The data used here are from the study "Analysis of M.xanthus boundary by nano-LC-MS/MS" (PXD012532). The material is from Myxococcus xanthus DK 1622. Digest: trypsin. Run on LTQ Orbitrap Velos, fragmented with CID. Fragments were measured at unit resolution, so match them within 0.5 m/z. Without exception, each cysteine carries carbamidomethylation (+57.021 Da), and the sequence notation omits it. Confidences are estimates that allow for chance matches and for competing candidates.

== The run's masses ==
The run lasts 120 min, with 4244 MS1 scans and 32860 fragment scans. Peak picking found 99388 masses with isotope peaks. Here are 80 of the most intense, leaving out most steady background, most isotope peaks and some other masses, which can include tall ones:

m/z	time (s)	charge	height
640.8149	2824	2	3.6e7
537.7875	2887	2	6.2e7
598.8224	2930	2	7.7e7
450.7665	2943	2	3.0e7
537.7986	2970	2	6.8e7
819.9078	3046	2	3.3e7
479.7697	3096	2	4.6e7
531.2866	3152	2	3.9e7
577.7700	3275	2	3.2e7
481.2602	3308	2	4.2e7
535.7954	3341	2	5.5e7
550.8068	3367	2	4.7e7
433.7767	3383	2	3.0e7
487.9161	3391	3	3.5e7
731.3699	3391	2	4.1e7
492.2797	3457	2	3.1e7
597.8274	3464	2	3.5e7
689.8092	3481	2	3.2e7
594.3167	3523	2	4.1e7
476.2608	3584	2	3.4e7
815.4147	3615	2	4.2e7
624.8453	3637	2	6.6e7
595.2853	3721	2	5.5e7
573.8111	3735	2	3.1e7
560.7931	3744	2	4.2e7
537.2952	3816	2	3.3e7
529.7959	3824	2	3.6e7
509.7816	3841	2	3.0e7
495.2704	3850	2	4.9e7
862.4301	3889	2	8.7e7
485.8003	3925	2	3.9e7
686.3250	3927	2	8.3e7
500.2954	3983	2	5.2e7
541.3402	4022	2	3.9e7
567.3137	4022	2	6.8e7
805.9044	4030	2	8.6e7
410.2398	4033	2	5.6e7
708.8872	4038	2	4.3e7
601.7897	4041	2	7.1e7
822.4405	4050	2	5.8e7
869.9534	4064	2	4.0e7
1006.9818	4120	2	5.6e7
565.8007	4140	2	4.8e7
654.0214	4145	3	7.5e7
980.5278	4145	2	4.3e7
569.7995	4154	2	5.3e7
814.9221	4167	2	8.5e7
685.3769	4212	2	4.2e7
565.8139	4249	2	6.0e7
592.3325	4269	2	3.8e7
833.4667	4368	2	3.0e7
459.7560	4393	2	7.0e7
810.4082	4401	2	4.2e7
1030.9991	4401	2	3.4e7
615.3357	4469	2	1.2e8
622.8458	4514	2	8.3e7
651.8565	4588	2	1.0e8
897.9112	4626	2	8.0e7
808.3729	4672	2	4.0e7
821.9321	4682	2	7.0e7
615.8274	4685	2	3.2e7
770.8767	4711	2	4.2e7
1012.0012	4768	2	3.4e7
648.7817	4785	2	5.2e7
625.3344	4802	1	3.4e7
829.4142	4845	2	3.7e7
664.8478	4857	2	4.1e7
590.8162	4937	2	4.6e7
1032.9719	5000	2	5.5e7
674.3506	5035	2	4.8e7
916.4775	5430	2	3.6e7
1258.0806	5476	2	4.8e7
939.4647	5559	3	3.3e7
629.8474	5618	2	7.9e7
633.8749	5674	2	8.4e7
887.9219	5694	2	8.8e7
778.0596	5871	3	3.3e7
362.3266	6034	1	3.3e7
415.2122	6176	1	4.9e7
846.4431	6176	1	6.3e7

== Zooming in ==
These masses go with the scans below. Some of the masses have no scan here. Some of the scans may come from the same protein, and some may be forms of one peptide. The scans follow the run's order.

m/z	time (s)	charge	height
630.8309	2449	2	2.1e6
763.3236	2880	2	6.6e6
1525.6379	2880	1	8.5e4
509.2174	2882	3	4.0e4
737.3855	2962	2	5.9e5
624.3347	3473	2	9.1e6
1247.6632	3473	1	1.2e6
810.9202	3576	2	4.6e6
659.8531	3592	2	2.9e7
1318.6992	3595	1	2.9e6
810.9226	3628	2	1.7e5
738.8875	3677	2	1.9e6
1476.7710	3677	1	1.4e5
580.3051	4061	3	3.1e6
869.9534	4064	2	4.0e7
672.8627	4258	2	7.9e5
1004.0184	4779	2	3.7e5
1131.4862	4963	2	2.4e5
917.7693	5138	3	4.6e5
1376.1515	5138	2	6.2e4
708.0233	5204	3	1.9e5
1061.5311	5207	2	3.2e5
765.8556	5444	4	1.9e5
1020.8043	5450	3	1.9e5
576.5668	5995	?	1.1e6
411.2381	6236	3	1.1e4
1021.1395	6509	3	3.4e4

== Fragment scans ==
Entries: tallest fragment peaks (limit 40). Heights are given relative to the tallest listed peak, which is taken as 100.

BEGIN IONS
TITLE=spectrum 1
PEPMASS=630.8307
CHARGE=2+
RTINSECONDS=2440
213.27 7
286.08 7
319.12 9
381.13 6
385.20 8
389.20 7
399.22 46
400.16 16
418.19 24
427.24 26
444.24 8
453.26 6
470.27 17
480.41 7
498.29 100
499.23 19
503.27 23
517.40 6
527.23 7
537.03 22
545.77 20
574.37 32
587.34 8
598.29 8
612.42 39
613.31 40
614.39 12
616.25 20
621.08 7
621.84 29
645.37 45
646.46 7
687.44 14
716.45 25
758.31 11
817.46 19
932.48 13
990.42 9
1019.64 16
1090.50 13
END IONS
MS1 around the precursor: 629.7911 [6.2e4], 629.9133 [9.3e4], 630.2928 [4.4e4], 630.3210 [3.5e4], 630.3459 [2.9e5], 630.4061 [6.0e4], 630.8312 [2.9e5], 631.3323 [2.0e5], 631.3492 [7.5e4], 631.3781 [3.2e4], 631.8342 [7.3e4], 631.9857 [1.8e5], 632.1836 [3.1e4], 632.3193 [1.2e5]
Matched peaks: 389.20: y3; 503.27: y4; 574.37: y5; 645.37: y6; 716.45: y7; 817.46: y8; 932.48: y9; 1019.64: y10; 1090.50: y11; 545.77: y11^2; 444.24: b5; 616.25: b7; 687.44: b8; 758.31: b9; 527.23: b6-18; 598.29: b7-18; 517.40: a6; 621.84: precursor-18^2; 646.46: y6 M+1
Best match: VAASDTAAANTIR (0.99)

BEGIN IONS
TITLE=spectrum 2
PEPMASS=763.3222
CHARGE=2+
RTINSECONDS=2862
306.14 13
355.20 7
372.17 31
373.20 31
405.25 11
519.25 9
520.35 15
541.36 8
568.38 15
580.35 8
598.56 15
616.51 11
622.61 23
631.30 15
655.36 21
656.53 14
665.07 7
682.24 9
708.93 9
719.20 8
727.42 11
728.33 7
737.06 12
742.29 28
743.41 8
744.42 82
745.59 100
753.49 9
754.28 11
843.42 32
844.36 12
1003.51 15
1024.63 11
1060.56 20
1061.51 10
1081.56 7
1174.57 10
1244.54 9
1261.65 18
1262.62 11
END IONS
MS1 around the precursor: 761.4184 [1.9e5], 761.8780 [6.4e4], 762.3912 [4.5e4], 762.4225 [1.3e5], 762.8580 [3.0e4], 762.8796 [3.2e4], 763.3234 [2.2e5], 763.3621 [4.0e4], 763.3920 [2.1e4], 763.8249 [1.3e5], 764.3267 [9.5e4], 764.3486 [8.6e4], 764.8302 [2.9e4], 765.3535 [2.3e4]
Matched peaks: 306.14: y2; 405.25: y3; 568.38: y4; 655.36: y5; 742.29: y6; 372.17: y6^2; 843.42: y7; 1003.51: y8; 1060.56: y9; 1174.57: y10; 1261.65: y11; 631.30: y11^2; 1244.54: y11-17; 665.07: b6-18; 754.28: precursor-18^2; 743.41: y6 M+1; 844.36: y7 M+1; 1061.51: y9 M+1; 1262.62: y11 M+1
Best match: YTSNGCTSSYVMR (0.99)

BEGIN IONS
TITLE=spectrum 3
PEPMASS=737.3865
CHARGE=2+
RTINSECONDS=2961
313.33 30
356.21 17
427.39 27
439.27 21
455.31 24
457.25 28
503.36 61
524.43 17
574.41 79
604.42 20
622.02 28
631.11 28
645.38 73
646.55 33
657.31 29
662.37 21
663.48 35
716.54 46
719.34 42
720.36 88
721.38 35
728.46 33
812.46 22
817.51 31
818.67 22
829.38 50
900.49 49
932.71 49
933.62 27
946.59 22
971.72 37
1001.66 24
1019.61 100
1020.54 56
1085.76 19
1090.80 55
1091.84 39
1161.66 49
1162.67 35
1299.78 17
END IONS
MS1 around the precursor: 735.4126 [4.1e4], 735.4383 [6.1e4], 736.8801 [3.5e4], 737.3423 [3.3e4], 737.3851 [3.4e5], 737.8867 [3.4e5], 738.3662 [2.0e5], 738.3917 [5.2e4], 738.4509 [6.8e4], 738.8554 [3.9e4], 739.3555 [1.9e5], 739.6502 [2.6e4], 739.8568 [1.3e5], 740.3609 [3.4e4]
Against scan 1, this peptide measures about 213.11 Da heavier. Recurring here: that scan's y4, y5, y6, y7, y8, y9, y10 and y11. Moved by the same mass: scan 1's b5 to 657.31 (b7 here), b7 to 829.38 (b9 here), b8 to 900.49 (b10 here), b9 to 971.72 (b11 here).
Matched peaks: 503.36: y4; 574.41: y5; 645.38: y6; 716.54: y7; 817.51: y8; 932.71: y9; 1019.61: y10; 1090.80: y11; 1161.66: y12; 631.11: y13^2; 313.33: b3; 455.31: b5; 657.31: b7; 829.38: b9; 900.49: b10; 971.72: b11; 1085.76: b12; 1299.78: b14; 1001.66: y10-18; 622.02: y13-18^2; 524.43: b6-18; 812.46: b9-17; 356.21: a4; 427.39: a5; 728.46: precursor-18^2; 646.55: y6 M+1; 933.62: y9 M+1; 1020.54: y10 M+1; 1091.84: y11 M+1; 1162.67: y12 M+1
Best match: VNVAASDTAAANTIR (0.99)

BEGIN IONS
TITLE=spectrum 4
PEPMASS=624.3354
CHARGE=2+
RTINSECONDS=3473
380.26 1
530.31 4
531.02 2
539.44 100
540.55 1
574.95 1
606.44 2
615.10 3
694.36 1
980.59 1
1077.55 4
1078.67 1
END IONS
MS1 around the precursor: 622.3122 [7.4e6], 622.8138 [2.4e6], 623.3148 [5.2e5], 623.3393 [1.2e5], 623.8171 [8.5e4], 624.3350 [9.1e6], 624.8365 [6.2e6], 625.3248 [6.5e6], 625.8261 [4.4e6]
Matched peaks: 1077.55: y10; 539.44: y10^2; 615.10: precursor-18^2; 1078.67: y10 M+1
Best match: VAPGTQFTGELK (0.90)

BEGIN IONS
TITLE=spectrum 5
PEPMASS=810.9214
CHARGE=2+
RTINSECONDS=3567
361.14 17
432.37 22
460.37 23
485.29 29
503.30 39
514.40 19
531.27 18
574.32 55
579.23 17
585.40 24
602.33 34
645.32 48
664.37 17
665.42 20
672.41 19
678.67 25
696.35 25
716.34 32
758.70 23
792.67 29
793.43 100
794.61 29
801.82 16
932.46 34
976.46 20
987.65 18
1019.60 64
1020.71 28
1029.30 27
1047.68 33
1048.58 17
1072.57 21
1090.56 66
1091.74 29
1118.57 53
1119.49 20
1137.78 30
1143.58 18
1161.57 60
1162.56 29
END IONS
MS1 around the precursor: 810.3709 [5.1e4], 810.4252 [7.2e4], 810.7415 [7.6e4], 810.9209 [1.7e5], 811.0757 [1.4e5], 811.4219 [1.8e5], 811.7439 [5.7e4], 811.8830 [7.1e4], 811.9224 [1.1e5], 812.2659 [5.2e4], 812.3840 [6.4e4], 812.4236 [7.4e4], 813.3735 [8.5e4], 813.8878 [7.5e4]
Compared with scan 3, this peptide measures about 147.07 Da heavier. Shared peaks include that scan's y4, y5, y6, y7, y9, y10, y11 and y12. Moved by the same mass: scan 3's b3 to 460.37 (b4 here), b5 to 602.33 (b6 here), b9 to 976.46 (b10 here), b11 to 1118.57 (b12 here).
Matched peaks: 503.30: y4; 574.32: y5; 645.32: y6; 716.34: y7; 932.46: y9; 1019.60: y10; 1090.56: y11; 1161.57: y12; 361.14: b3; 460.37: b4; 531.27: b5; 602.33: b6; 976.46: b10; 1118.57: b12; 485.29: y4-18; 1072.57: y11-18; 1143.58: y12-18; 514.40: b5-17; 585.40: b6-17; 672.41: b7-17; 801.82: precursor-18^2; 1020.71: y10 M+1; 1091.74: y11 M+1; 1119.49: b12 M+1; 1162.56: y12 M+1
Best match: FVNVAASDTAAANTIR (0.99)

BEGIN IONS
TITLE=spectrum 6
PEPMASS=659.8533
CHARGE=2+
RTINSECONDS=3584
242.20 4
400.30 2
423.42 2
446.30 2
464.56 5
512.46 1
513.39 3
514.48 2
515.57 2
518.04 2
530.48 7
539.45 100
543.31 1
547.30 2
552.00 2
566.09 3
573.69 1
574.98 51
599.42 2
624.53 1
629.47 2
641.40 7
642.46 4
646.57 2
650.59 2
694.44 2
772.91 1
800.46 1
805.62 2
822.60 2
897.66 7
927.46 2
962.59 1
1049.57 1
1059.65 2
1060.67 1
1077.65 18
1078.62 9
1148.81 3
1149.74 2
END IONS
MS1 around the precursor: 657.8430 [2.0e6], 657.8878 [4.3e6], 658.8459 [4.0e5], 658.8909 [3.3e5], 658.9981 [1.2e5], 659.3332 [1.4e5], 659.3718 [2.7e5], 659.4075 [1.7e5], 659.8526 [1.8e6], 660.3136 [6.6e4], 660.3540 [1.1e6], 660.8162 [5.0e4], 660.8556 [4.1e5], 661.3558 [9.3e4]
Matched peaks: 1077.65: y10; 539.45: y10^2; 1148.81: y11; 574.98: y11^2; 242.20: b3; 805.62: y7-17; 566.09: y11-18^2; 1078.62: y10 M+1; 1149.74: y11 M+1
Best match: AVAPGTQFTGELK (0.99)

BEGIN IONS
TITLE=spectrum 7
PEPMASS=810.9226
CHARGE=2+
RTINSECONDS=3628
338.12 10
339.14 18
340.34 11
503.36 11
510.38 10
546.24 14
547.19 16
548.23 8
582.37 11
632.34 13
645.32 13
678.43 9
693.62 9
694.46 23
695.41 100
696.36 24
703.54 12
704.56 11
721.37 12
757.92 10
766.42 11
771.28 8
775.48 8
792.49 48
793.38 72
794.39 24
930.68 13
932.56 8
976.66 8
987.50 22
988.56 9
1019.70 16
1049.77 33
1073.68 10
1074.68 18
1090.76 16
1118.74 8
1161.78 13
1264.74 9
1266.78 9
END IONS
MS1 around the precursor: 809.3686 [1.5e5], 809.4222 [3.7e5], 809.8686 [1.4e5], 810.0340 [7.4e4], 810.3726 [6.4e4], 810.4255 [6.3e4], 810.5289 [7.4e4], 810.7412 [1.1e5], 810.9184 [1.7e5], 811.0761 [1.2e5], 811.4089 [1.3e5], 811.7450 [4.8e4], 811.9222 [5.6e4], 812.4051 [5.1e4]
The same precursor as scan 5. The peaks in common include that scan's b10, b12, y4, y6, y9, y10, y11 and y12.
Matched peaks: 503.36: y4; 645.32: y6; 932.56: y9; 1019.70: y10; 510.38: y10^2; 1090.76: y11; 546.24: y11^2; 1161.78: y12; 976.66: b10; 1118.74: b12; 1073.68: y11-17
Best match: FVNVAASDTAAANTIR (0.85)

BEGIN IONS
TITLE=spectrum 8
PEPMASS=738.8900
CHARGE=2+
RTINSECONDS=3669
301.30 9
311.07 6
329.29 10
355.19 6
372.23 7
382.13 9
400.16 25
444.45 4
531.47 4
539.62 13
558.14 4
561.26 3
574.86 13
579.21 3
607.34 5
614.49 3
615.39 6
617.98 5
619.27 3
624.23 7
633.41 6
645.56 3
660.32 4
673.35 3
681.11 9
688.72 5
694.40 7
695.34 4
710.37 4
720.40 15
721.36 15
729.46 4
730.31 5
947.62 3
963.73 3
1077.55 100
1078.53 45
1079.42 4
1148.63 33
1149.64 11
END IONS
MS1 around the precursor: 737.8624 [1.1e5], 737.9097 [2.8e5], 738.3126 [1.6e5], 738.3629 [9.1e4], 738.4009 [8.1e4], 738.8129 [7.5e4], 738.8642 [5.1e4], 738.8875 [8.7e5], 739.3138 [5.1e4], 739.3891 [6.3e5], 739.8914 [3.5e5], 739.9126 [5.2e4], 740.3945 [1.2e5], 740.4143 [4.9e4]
Against scan 6, the neutral mass is about 158.07 Da heavier. Recurring here: that scan's y10, y10^2, y11 and y11^2. Shifted by that mass: that scan's b3 to 400.16 (b5 here).
Matched peaks: 694.40: y6; 1077.55: y10; 539.62: y10^2; 1148.63: y11; 574.86: y11^2; 329.29: b4; 400.16: b5; 615.39: y12-18^2; 311.07: b4-18; 382.13: b5-18; 301.30: a4; 695.34: y6 M+1; 1078.53: y10 M+1; 1149.64: y11 M+1
Best match: SAAVAPGTQFTGELK (0.90)

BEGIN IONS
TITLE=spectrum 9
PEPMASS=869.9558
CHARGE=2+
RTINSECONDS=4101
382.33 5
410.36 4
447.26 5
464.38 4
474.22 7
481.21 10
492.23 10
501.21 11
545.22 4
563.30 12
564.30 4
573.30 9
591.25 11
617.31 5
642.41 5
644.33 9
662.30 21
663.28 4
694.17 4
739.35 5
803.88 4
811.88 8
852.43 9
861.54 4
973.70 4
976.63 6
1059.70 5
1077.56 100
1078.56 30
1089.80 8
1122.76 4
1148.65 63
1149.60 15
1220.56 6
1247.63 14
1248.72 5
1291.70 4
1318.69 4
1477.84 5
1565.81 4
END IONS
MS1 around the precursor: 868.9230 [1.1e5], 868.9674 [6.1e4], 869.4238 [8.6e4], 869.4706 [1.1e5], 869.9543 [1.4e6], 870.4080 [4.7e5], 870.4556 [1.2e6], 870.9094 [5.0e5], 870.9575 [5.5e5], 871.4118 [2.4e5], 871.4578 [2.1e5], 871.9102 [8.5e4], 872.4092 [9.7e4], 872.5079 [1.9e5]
Against scan 8, the neutral mass is about 262.13 Da heavier. The peaks in common include scan 8's y10 and y11. Moved by the same mass: scan 8's b4 to 591.25 (b6 here), b5 to 662.30 (b7 here).
Matched peaks: 1077.56: y10; 1148.65: y11; 1247.63: y12; 1318.69: y13; 739.35: y15^2; 492.23: b5; 591.25: b6; 662.30: b7; 474.22: b5-18; 573.30: b6-18; 644.33: b7-18; 464.38: a5; 563.30: a6; 663.28: b7 M+1; 1078.56: y10 M+1; 1149.60: y11 M+1; 1248.72: y12 M+1
Best match: VYSAAVAPGTQFTGELK (0.90)

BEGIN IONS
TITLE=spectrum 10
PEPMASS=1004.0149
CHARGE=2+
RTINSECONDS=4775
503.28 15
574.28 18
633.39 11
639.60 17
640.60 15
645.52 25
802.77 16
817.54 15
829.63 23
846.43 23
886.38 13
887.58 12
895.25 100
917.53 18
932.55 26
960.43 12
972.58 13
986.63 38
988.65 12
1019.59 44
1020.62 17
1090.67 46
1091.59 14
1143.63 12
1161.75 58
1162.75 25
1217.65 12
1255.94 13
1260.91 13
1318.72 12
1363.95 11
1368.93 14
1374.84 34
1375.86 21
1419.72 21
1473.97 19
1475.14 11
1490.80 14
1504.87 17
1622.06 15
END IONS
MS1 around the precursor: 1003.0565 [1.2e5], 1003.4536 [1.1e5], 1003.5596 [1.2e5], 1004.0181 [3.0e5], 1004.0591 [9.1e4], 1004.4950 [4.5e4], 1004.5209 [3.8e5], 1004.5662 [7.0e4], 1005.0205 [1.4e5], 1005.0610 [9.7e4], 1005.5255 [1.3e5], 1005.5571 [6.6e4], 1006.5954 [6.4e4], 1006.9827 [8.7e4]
Against scan 7, this peptide measures about 386.18 Da heavier. The peaks in common include scan 7's y4, y6, y9, y10, y11 and y12. Moved by the same mass: scan 7's b12 to 1504.87 (b16 here).
Matched peaks: 503.28: y4; 574.28: y5; 645.52: y6; 817.54: y8; 932.55: y9; 1019.59: y10; 1090.67: y11; 1161.75: y12; 1260.91: y13; 1374.84: y14; 1473.97: y15; 895.25: y18^2; 633.39: b6; 846.43: b8; 917.53: b9; 988.65: b10; 1504.87: b16; 1143.63: y12-18; 829.63: b8-17; 1020.62: y10 M+1; 1091.59: y11 M+1; 1162.75: y12 M+1; 1375.86: y14 M+1; 1475.14: y15 M+1
Best match: FAPAFVNVAASDTAAANTIR (0.99)

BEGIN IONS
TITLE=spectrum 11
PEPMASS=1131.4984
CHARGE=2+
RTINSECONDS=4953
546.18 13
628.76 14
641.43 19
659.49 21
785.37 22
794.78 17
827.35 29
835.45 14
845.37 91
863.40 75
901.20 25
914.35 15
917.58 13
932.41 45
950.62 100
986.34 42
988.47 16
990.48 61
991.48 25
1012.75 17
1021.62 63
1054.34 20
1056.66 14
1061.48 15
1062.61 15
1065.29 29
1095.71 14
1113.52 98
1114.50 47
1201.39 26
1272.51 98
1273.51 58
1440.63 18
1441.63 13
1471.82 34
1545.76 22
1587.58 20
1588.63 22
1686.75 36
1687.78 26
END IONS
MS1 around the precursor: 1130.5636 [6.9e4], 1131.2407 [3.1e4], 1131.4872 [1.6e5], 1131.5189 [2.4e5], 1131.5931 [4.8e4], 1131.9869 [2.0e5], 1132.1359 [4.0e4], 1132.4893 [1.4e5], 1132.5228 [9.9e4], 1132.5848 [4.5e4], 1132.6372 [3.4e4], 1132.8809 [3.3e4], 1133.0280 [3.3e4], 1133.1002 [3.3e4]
Matched peaks: 990.48: y10; 1061.48: y11; 1054.34: b9; 1201.39: b10; 1272.51: b11; 1440.63: b13; 1587.58: b14; 1686.75: b15; 950.62: b17^2; 1021.62: b19^2; 991.48: y10 M+1; 1273.51: b11 M+1; 1441.63: b13 M+1; 1588.63: b14 M+1; 1687.78: b15 M+1
Best match: DHGFCHANDFAPAFVNVAASD (0.99)

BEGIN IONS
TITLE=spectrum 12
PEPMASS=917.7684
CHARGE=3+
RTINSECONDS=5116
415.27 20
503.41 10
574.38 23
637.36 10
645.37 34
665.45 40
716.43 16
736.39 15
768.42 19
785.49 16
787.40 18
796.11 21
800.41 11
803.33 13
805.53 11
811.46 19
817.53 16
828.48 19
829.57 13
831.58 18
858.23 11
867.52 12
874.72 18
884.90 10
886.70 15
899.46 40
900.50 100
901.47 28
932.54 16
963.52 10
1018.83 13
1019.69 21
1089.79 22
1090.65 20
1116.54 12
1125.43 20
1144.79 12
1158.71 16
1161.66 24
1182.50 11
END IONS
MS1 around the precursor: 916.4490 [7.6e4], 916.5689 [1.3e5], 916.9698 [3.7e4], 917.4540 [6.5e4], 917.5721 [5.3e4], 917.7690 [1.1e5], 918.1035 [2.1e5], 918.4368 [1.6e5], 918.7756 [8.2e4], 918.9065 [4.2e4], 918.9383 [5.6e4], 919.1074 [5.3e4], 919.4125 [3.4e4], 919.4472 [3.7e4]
Relative to scan 10, the neutral mass is about 744.27 Da heavier. The peaks in common include scan 10's y4, y5, y6, y8, y9, y10, y11 and y12.
Matched peaks: 503.41: y4; 574.38: y5; 645.37: y6; 716.43: y7; 817.53: y8; 932.54: y9; 1019.69: y10; 1090.65: y11; 1161.66: y12; 963.52: b8; 796.11: b14^2; 831.58: b15^2; 1018.83: b19^2; 1089.79: b21^2
Best match: FCHANDFAPAFVNVAASDTAAANTIR (0.90)

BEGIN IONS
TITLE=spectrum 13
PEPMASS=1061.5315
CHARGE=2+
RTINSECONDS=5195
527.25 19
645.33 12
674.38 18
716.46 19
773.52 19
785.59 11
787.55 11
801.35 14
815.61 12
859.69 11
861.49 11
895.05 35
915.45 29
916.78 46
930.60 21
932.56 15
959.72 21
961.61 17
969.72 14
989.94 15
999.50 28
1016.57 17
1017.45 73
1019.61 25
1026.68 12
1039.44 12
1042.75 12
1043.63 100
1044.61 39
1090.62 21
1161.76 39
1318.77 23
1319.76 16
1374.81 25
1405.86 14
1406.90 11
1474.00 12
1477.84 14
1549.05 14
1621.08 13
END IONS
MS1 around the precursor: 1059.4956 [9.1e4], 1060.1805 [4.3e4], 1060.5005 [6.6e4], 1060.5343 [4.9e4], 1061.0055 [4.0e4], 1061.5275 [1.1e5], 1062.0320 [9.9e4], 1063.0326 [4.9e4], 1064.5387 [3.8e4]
Compared with scan 10, this peptide measures about 115.03 Da heavier. The peaks in common include that scan's y6, y9, y10, y11, y12, y14, y15 and y18^2. Shifted by that mass: scan 10's b8 to 961.61 (b9 here).
Matched peaks: 645.33: y6; 716.46: y7; 932.56: y9; 1019.61: y10; 1090.62: y11; 1161.76: y12; 1374.81: y14; 1474.00: y15; 895.05: y18^2; 930.60: y19^2; 961.61: b9; 1477.84: b15; 915.45: y9-17
Best match: DFAPAFVNVAASDTAAANTIR (0.99)

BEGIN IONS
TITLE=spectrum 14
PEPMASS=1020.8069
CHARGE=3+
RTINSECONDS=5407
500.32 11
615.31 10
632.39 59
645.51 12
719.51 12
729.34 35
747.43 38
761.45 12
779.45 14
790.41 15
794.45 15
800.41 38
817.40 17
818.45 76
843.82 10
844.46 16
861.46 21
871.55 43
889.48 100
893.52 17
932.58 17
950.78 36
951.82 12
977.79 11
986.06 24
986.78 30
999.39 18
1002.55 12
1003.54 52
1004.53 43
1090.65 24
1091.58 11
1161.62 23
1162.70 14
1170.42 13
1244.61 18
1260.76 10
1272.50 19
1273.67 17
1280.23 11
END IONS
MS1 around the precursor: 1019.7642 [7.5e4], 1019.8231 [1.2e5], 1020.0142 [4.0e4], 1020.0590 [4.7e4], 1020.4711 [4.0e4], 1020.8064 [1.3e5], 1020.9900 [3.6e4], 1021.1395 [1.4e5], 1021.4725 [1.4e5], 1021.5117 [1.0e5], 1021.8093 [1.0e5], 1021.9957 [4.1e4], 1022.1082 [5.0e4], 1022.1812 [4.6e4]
Relative to scan 12, this peptide measures about 309.12 Da heavier. The peaks in common include scan 12's y6, y8, y9, y11 and y12. Moved by the same mass, divided by the ion's charge: that scan's b8 to 1272.50 (b11 here), b14^2 to 950.78 (b17^2 here), b15^2 to 986.06 (b18^2 here).
Matched peaks: 645.51: y6; 817.40: y8; 932.58: y9; 1090.65: y11; 1161.62: y12; 1260.76: y13; 1272.50: b11; 794.45: b14^2; 843.82: b15^2; 950.78: b17^2; 986.06: b18^2; 1002.55: y10-17; 1091.58: y11 M+1; 1162.70: y12 M+1; 1273.67: b11 M+1
Best match: DHGFCHANDFAPAFVNVAASDTAAANTIR (0.90)

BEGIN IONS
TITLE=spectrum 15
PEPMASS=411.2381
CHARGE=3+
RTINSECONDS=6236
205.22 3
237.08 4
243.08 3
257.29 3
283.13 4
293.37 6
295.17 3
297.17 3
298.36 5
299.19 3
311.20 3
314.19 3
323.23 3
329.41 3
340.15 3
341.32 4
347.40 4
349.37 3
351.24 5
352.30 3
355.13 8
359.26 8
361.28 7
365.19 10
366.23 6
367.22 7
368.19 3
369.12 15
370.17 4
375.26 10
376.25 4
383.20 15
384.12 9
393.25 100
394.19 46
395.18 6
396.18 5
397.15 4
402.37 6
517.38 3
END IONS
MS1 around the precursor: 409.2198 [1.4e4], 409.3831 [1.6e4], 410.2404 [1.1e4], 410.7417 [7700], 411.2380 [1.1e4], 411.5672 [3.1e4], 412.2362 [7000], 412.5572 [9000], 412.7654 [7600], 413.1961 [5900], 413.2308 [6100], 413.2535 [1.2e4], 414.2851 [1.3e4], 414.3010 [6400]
Matched peaks: none made
Best match: no reliable match

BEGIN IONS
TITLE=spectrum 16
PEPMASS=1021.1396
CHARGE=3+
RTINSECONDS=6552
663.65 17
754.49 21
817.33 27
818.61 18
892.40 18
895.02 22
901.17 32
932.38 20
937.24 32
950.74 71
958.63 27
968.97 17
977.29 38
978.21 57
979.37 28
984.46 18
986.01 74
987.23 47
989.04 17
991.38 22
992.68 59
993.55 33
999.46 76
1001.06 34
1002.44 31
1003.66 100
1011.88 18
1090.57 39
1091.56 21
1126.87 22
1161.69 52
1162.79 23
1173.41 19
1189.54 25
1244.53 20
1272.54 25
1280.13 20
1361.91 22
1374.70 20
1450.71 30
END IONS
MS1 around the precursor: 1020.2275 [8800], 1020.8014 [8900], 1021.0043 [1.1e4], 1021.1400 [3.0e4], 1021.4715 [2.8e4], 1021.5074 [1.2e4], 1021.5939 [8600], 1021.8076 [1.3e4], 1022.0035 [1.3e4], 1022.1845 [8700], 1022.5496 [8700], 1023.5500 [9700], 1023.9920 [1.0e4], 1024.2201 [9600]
Matched peaks: 817.33: y8; 932.38: y9; 1090.57: y11; 1161.69: y12; 1374.70: y14; 895.02: y18^2; 937.24: y27^3; 754.49: b6; 1272.54: b11; 901.17: b16^2; 950.74: b17^2; 986.01: b18^2; 1173.41: b22^2 or a10; 1244.53: b24^2 or a11; 1091.56: y11 M+1; 1162.79: y12 M+1
Best match: DHGFCHANDFAPAFVNVAASDTAAANTIR via the M+1 peak (0.70) / DHGFCHAN[+0.9840]DFAPAFVNVAASDTAAANTIR (0.15)

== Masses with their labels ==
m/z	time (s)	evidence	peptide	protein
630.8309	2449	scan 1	VAASDTAAANTIR	mlpA
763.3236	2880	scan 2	YTSNGCTSSYVMR	mlpA
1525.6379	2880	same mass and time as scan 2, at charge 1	YTSNGCTSSYVMR	mlpA
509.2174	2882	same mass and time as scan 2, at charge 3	YTSNGCTSSYVMR	mlpA
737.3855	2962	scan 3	VNVAASDTAAANTIR	mlpA
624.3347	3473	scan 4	VAPGTQFTGELK	mlpA
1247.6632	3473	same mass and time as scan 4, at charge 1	VAPGTQFTGELK	mlpA
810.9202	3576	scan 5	FVNVAASDTAAANTIR	mlpA
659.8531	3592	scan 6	AVAPGTQFTGELK	mlpA
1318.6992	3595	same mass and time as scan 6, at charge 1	AVAPGTQFTGELK	mlpA
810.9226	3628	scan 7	FVNVAASDTAAANTIR	mlpA
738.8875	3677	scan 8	SAAVAPGTQFTGELK	mlpA
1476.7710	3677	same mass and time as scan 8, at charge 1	SAAVAPGTQFTGELK	mlpA
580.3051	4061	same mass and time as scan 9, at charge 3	VYSAAVAPGTQFTGELK	mlpA
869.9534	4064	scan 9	VYSAAVAPGTQFTGELK	mlpA
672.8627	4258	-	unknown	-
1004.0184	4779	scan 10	FAPAFVNVAASDTAAANTIR	mlpA
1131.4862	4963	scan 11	DHGFCHANDFAPAFVNVAASD	mlpA
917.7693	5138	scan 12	FCHANDFAPAFVNVAASDTAAANTIR	mlpA
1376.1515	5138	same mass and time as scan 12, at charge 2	FCHANDFAPAFVNVAASDTAAANTIR	mlpA
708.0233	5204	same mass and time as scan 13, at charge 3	DFAPAFVNVAASDTAAANTIR	mlpA
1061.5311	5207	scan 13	DFAPAFVNVAASDTAAANTIR	mlpA
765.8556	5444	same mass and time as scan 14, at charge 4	DHGFCHANDFAPAFVNVAASDTAAANTIR	mlpA
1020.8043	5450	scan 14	DHGFCHANDFAPAFVNVAASDTAAANTIR	mlpA
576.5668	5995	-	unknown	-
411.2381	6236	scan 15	unknown	-
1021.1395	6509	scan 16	DHGFCHANDFAPAFVNVAASDTAAANTIR via the M+1 peak (uncertain)	mlpA

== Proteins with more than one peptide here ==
- Scans 1, 2, 3, 4, 5, 6, 7, 8, 9, 10, 11, 12, 13, 14 and 16: 13 peptides of Putative lipoprotein MlpA (mlpA, P38371). These scans cover residues 116-144 and 152-181 of its 236 residues.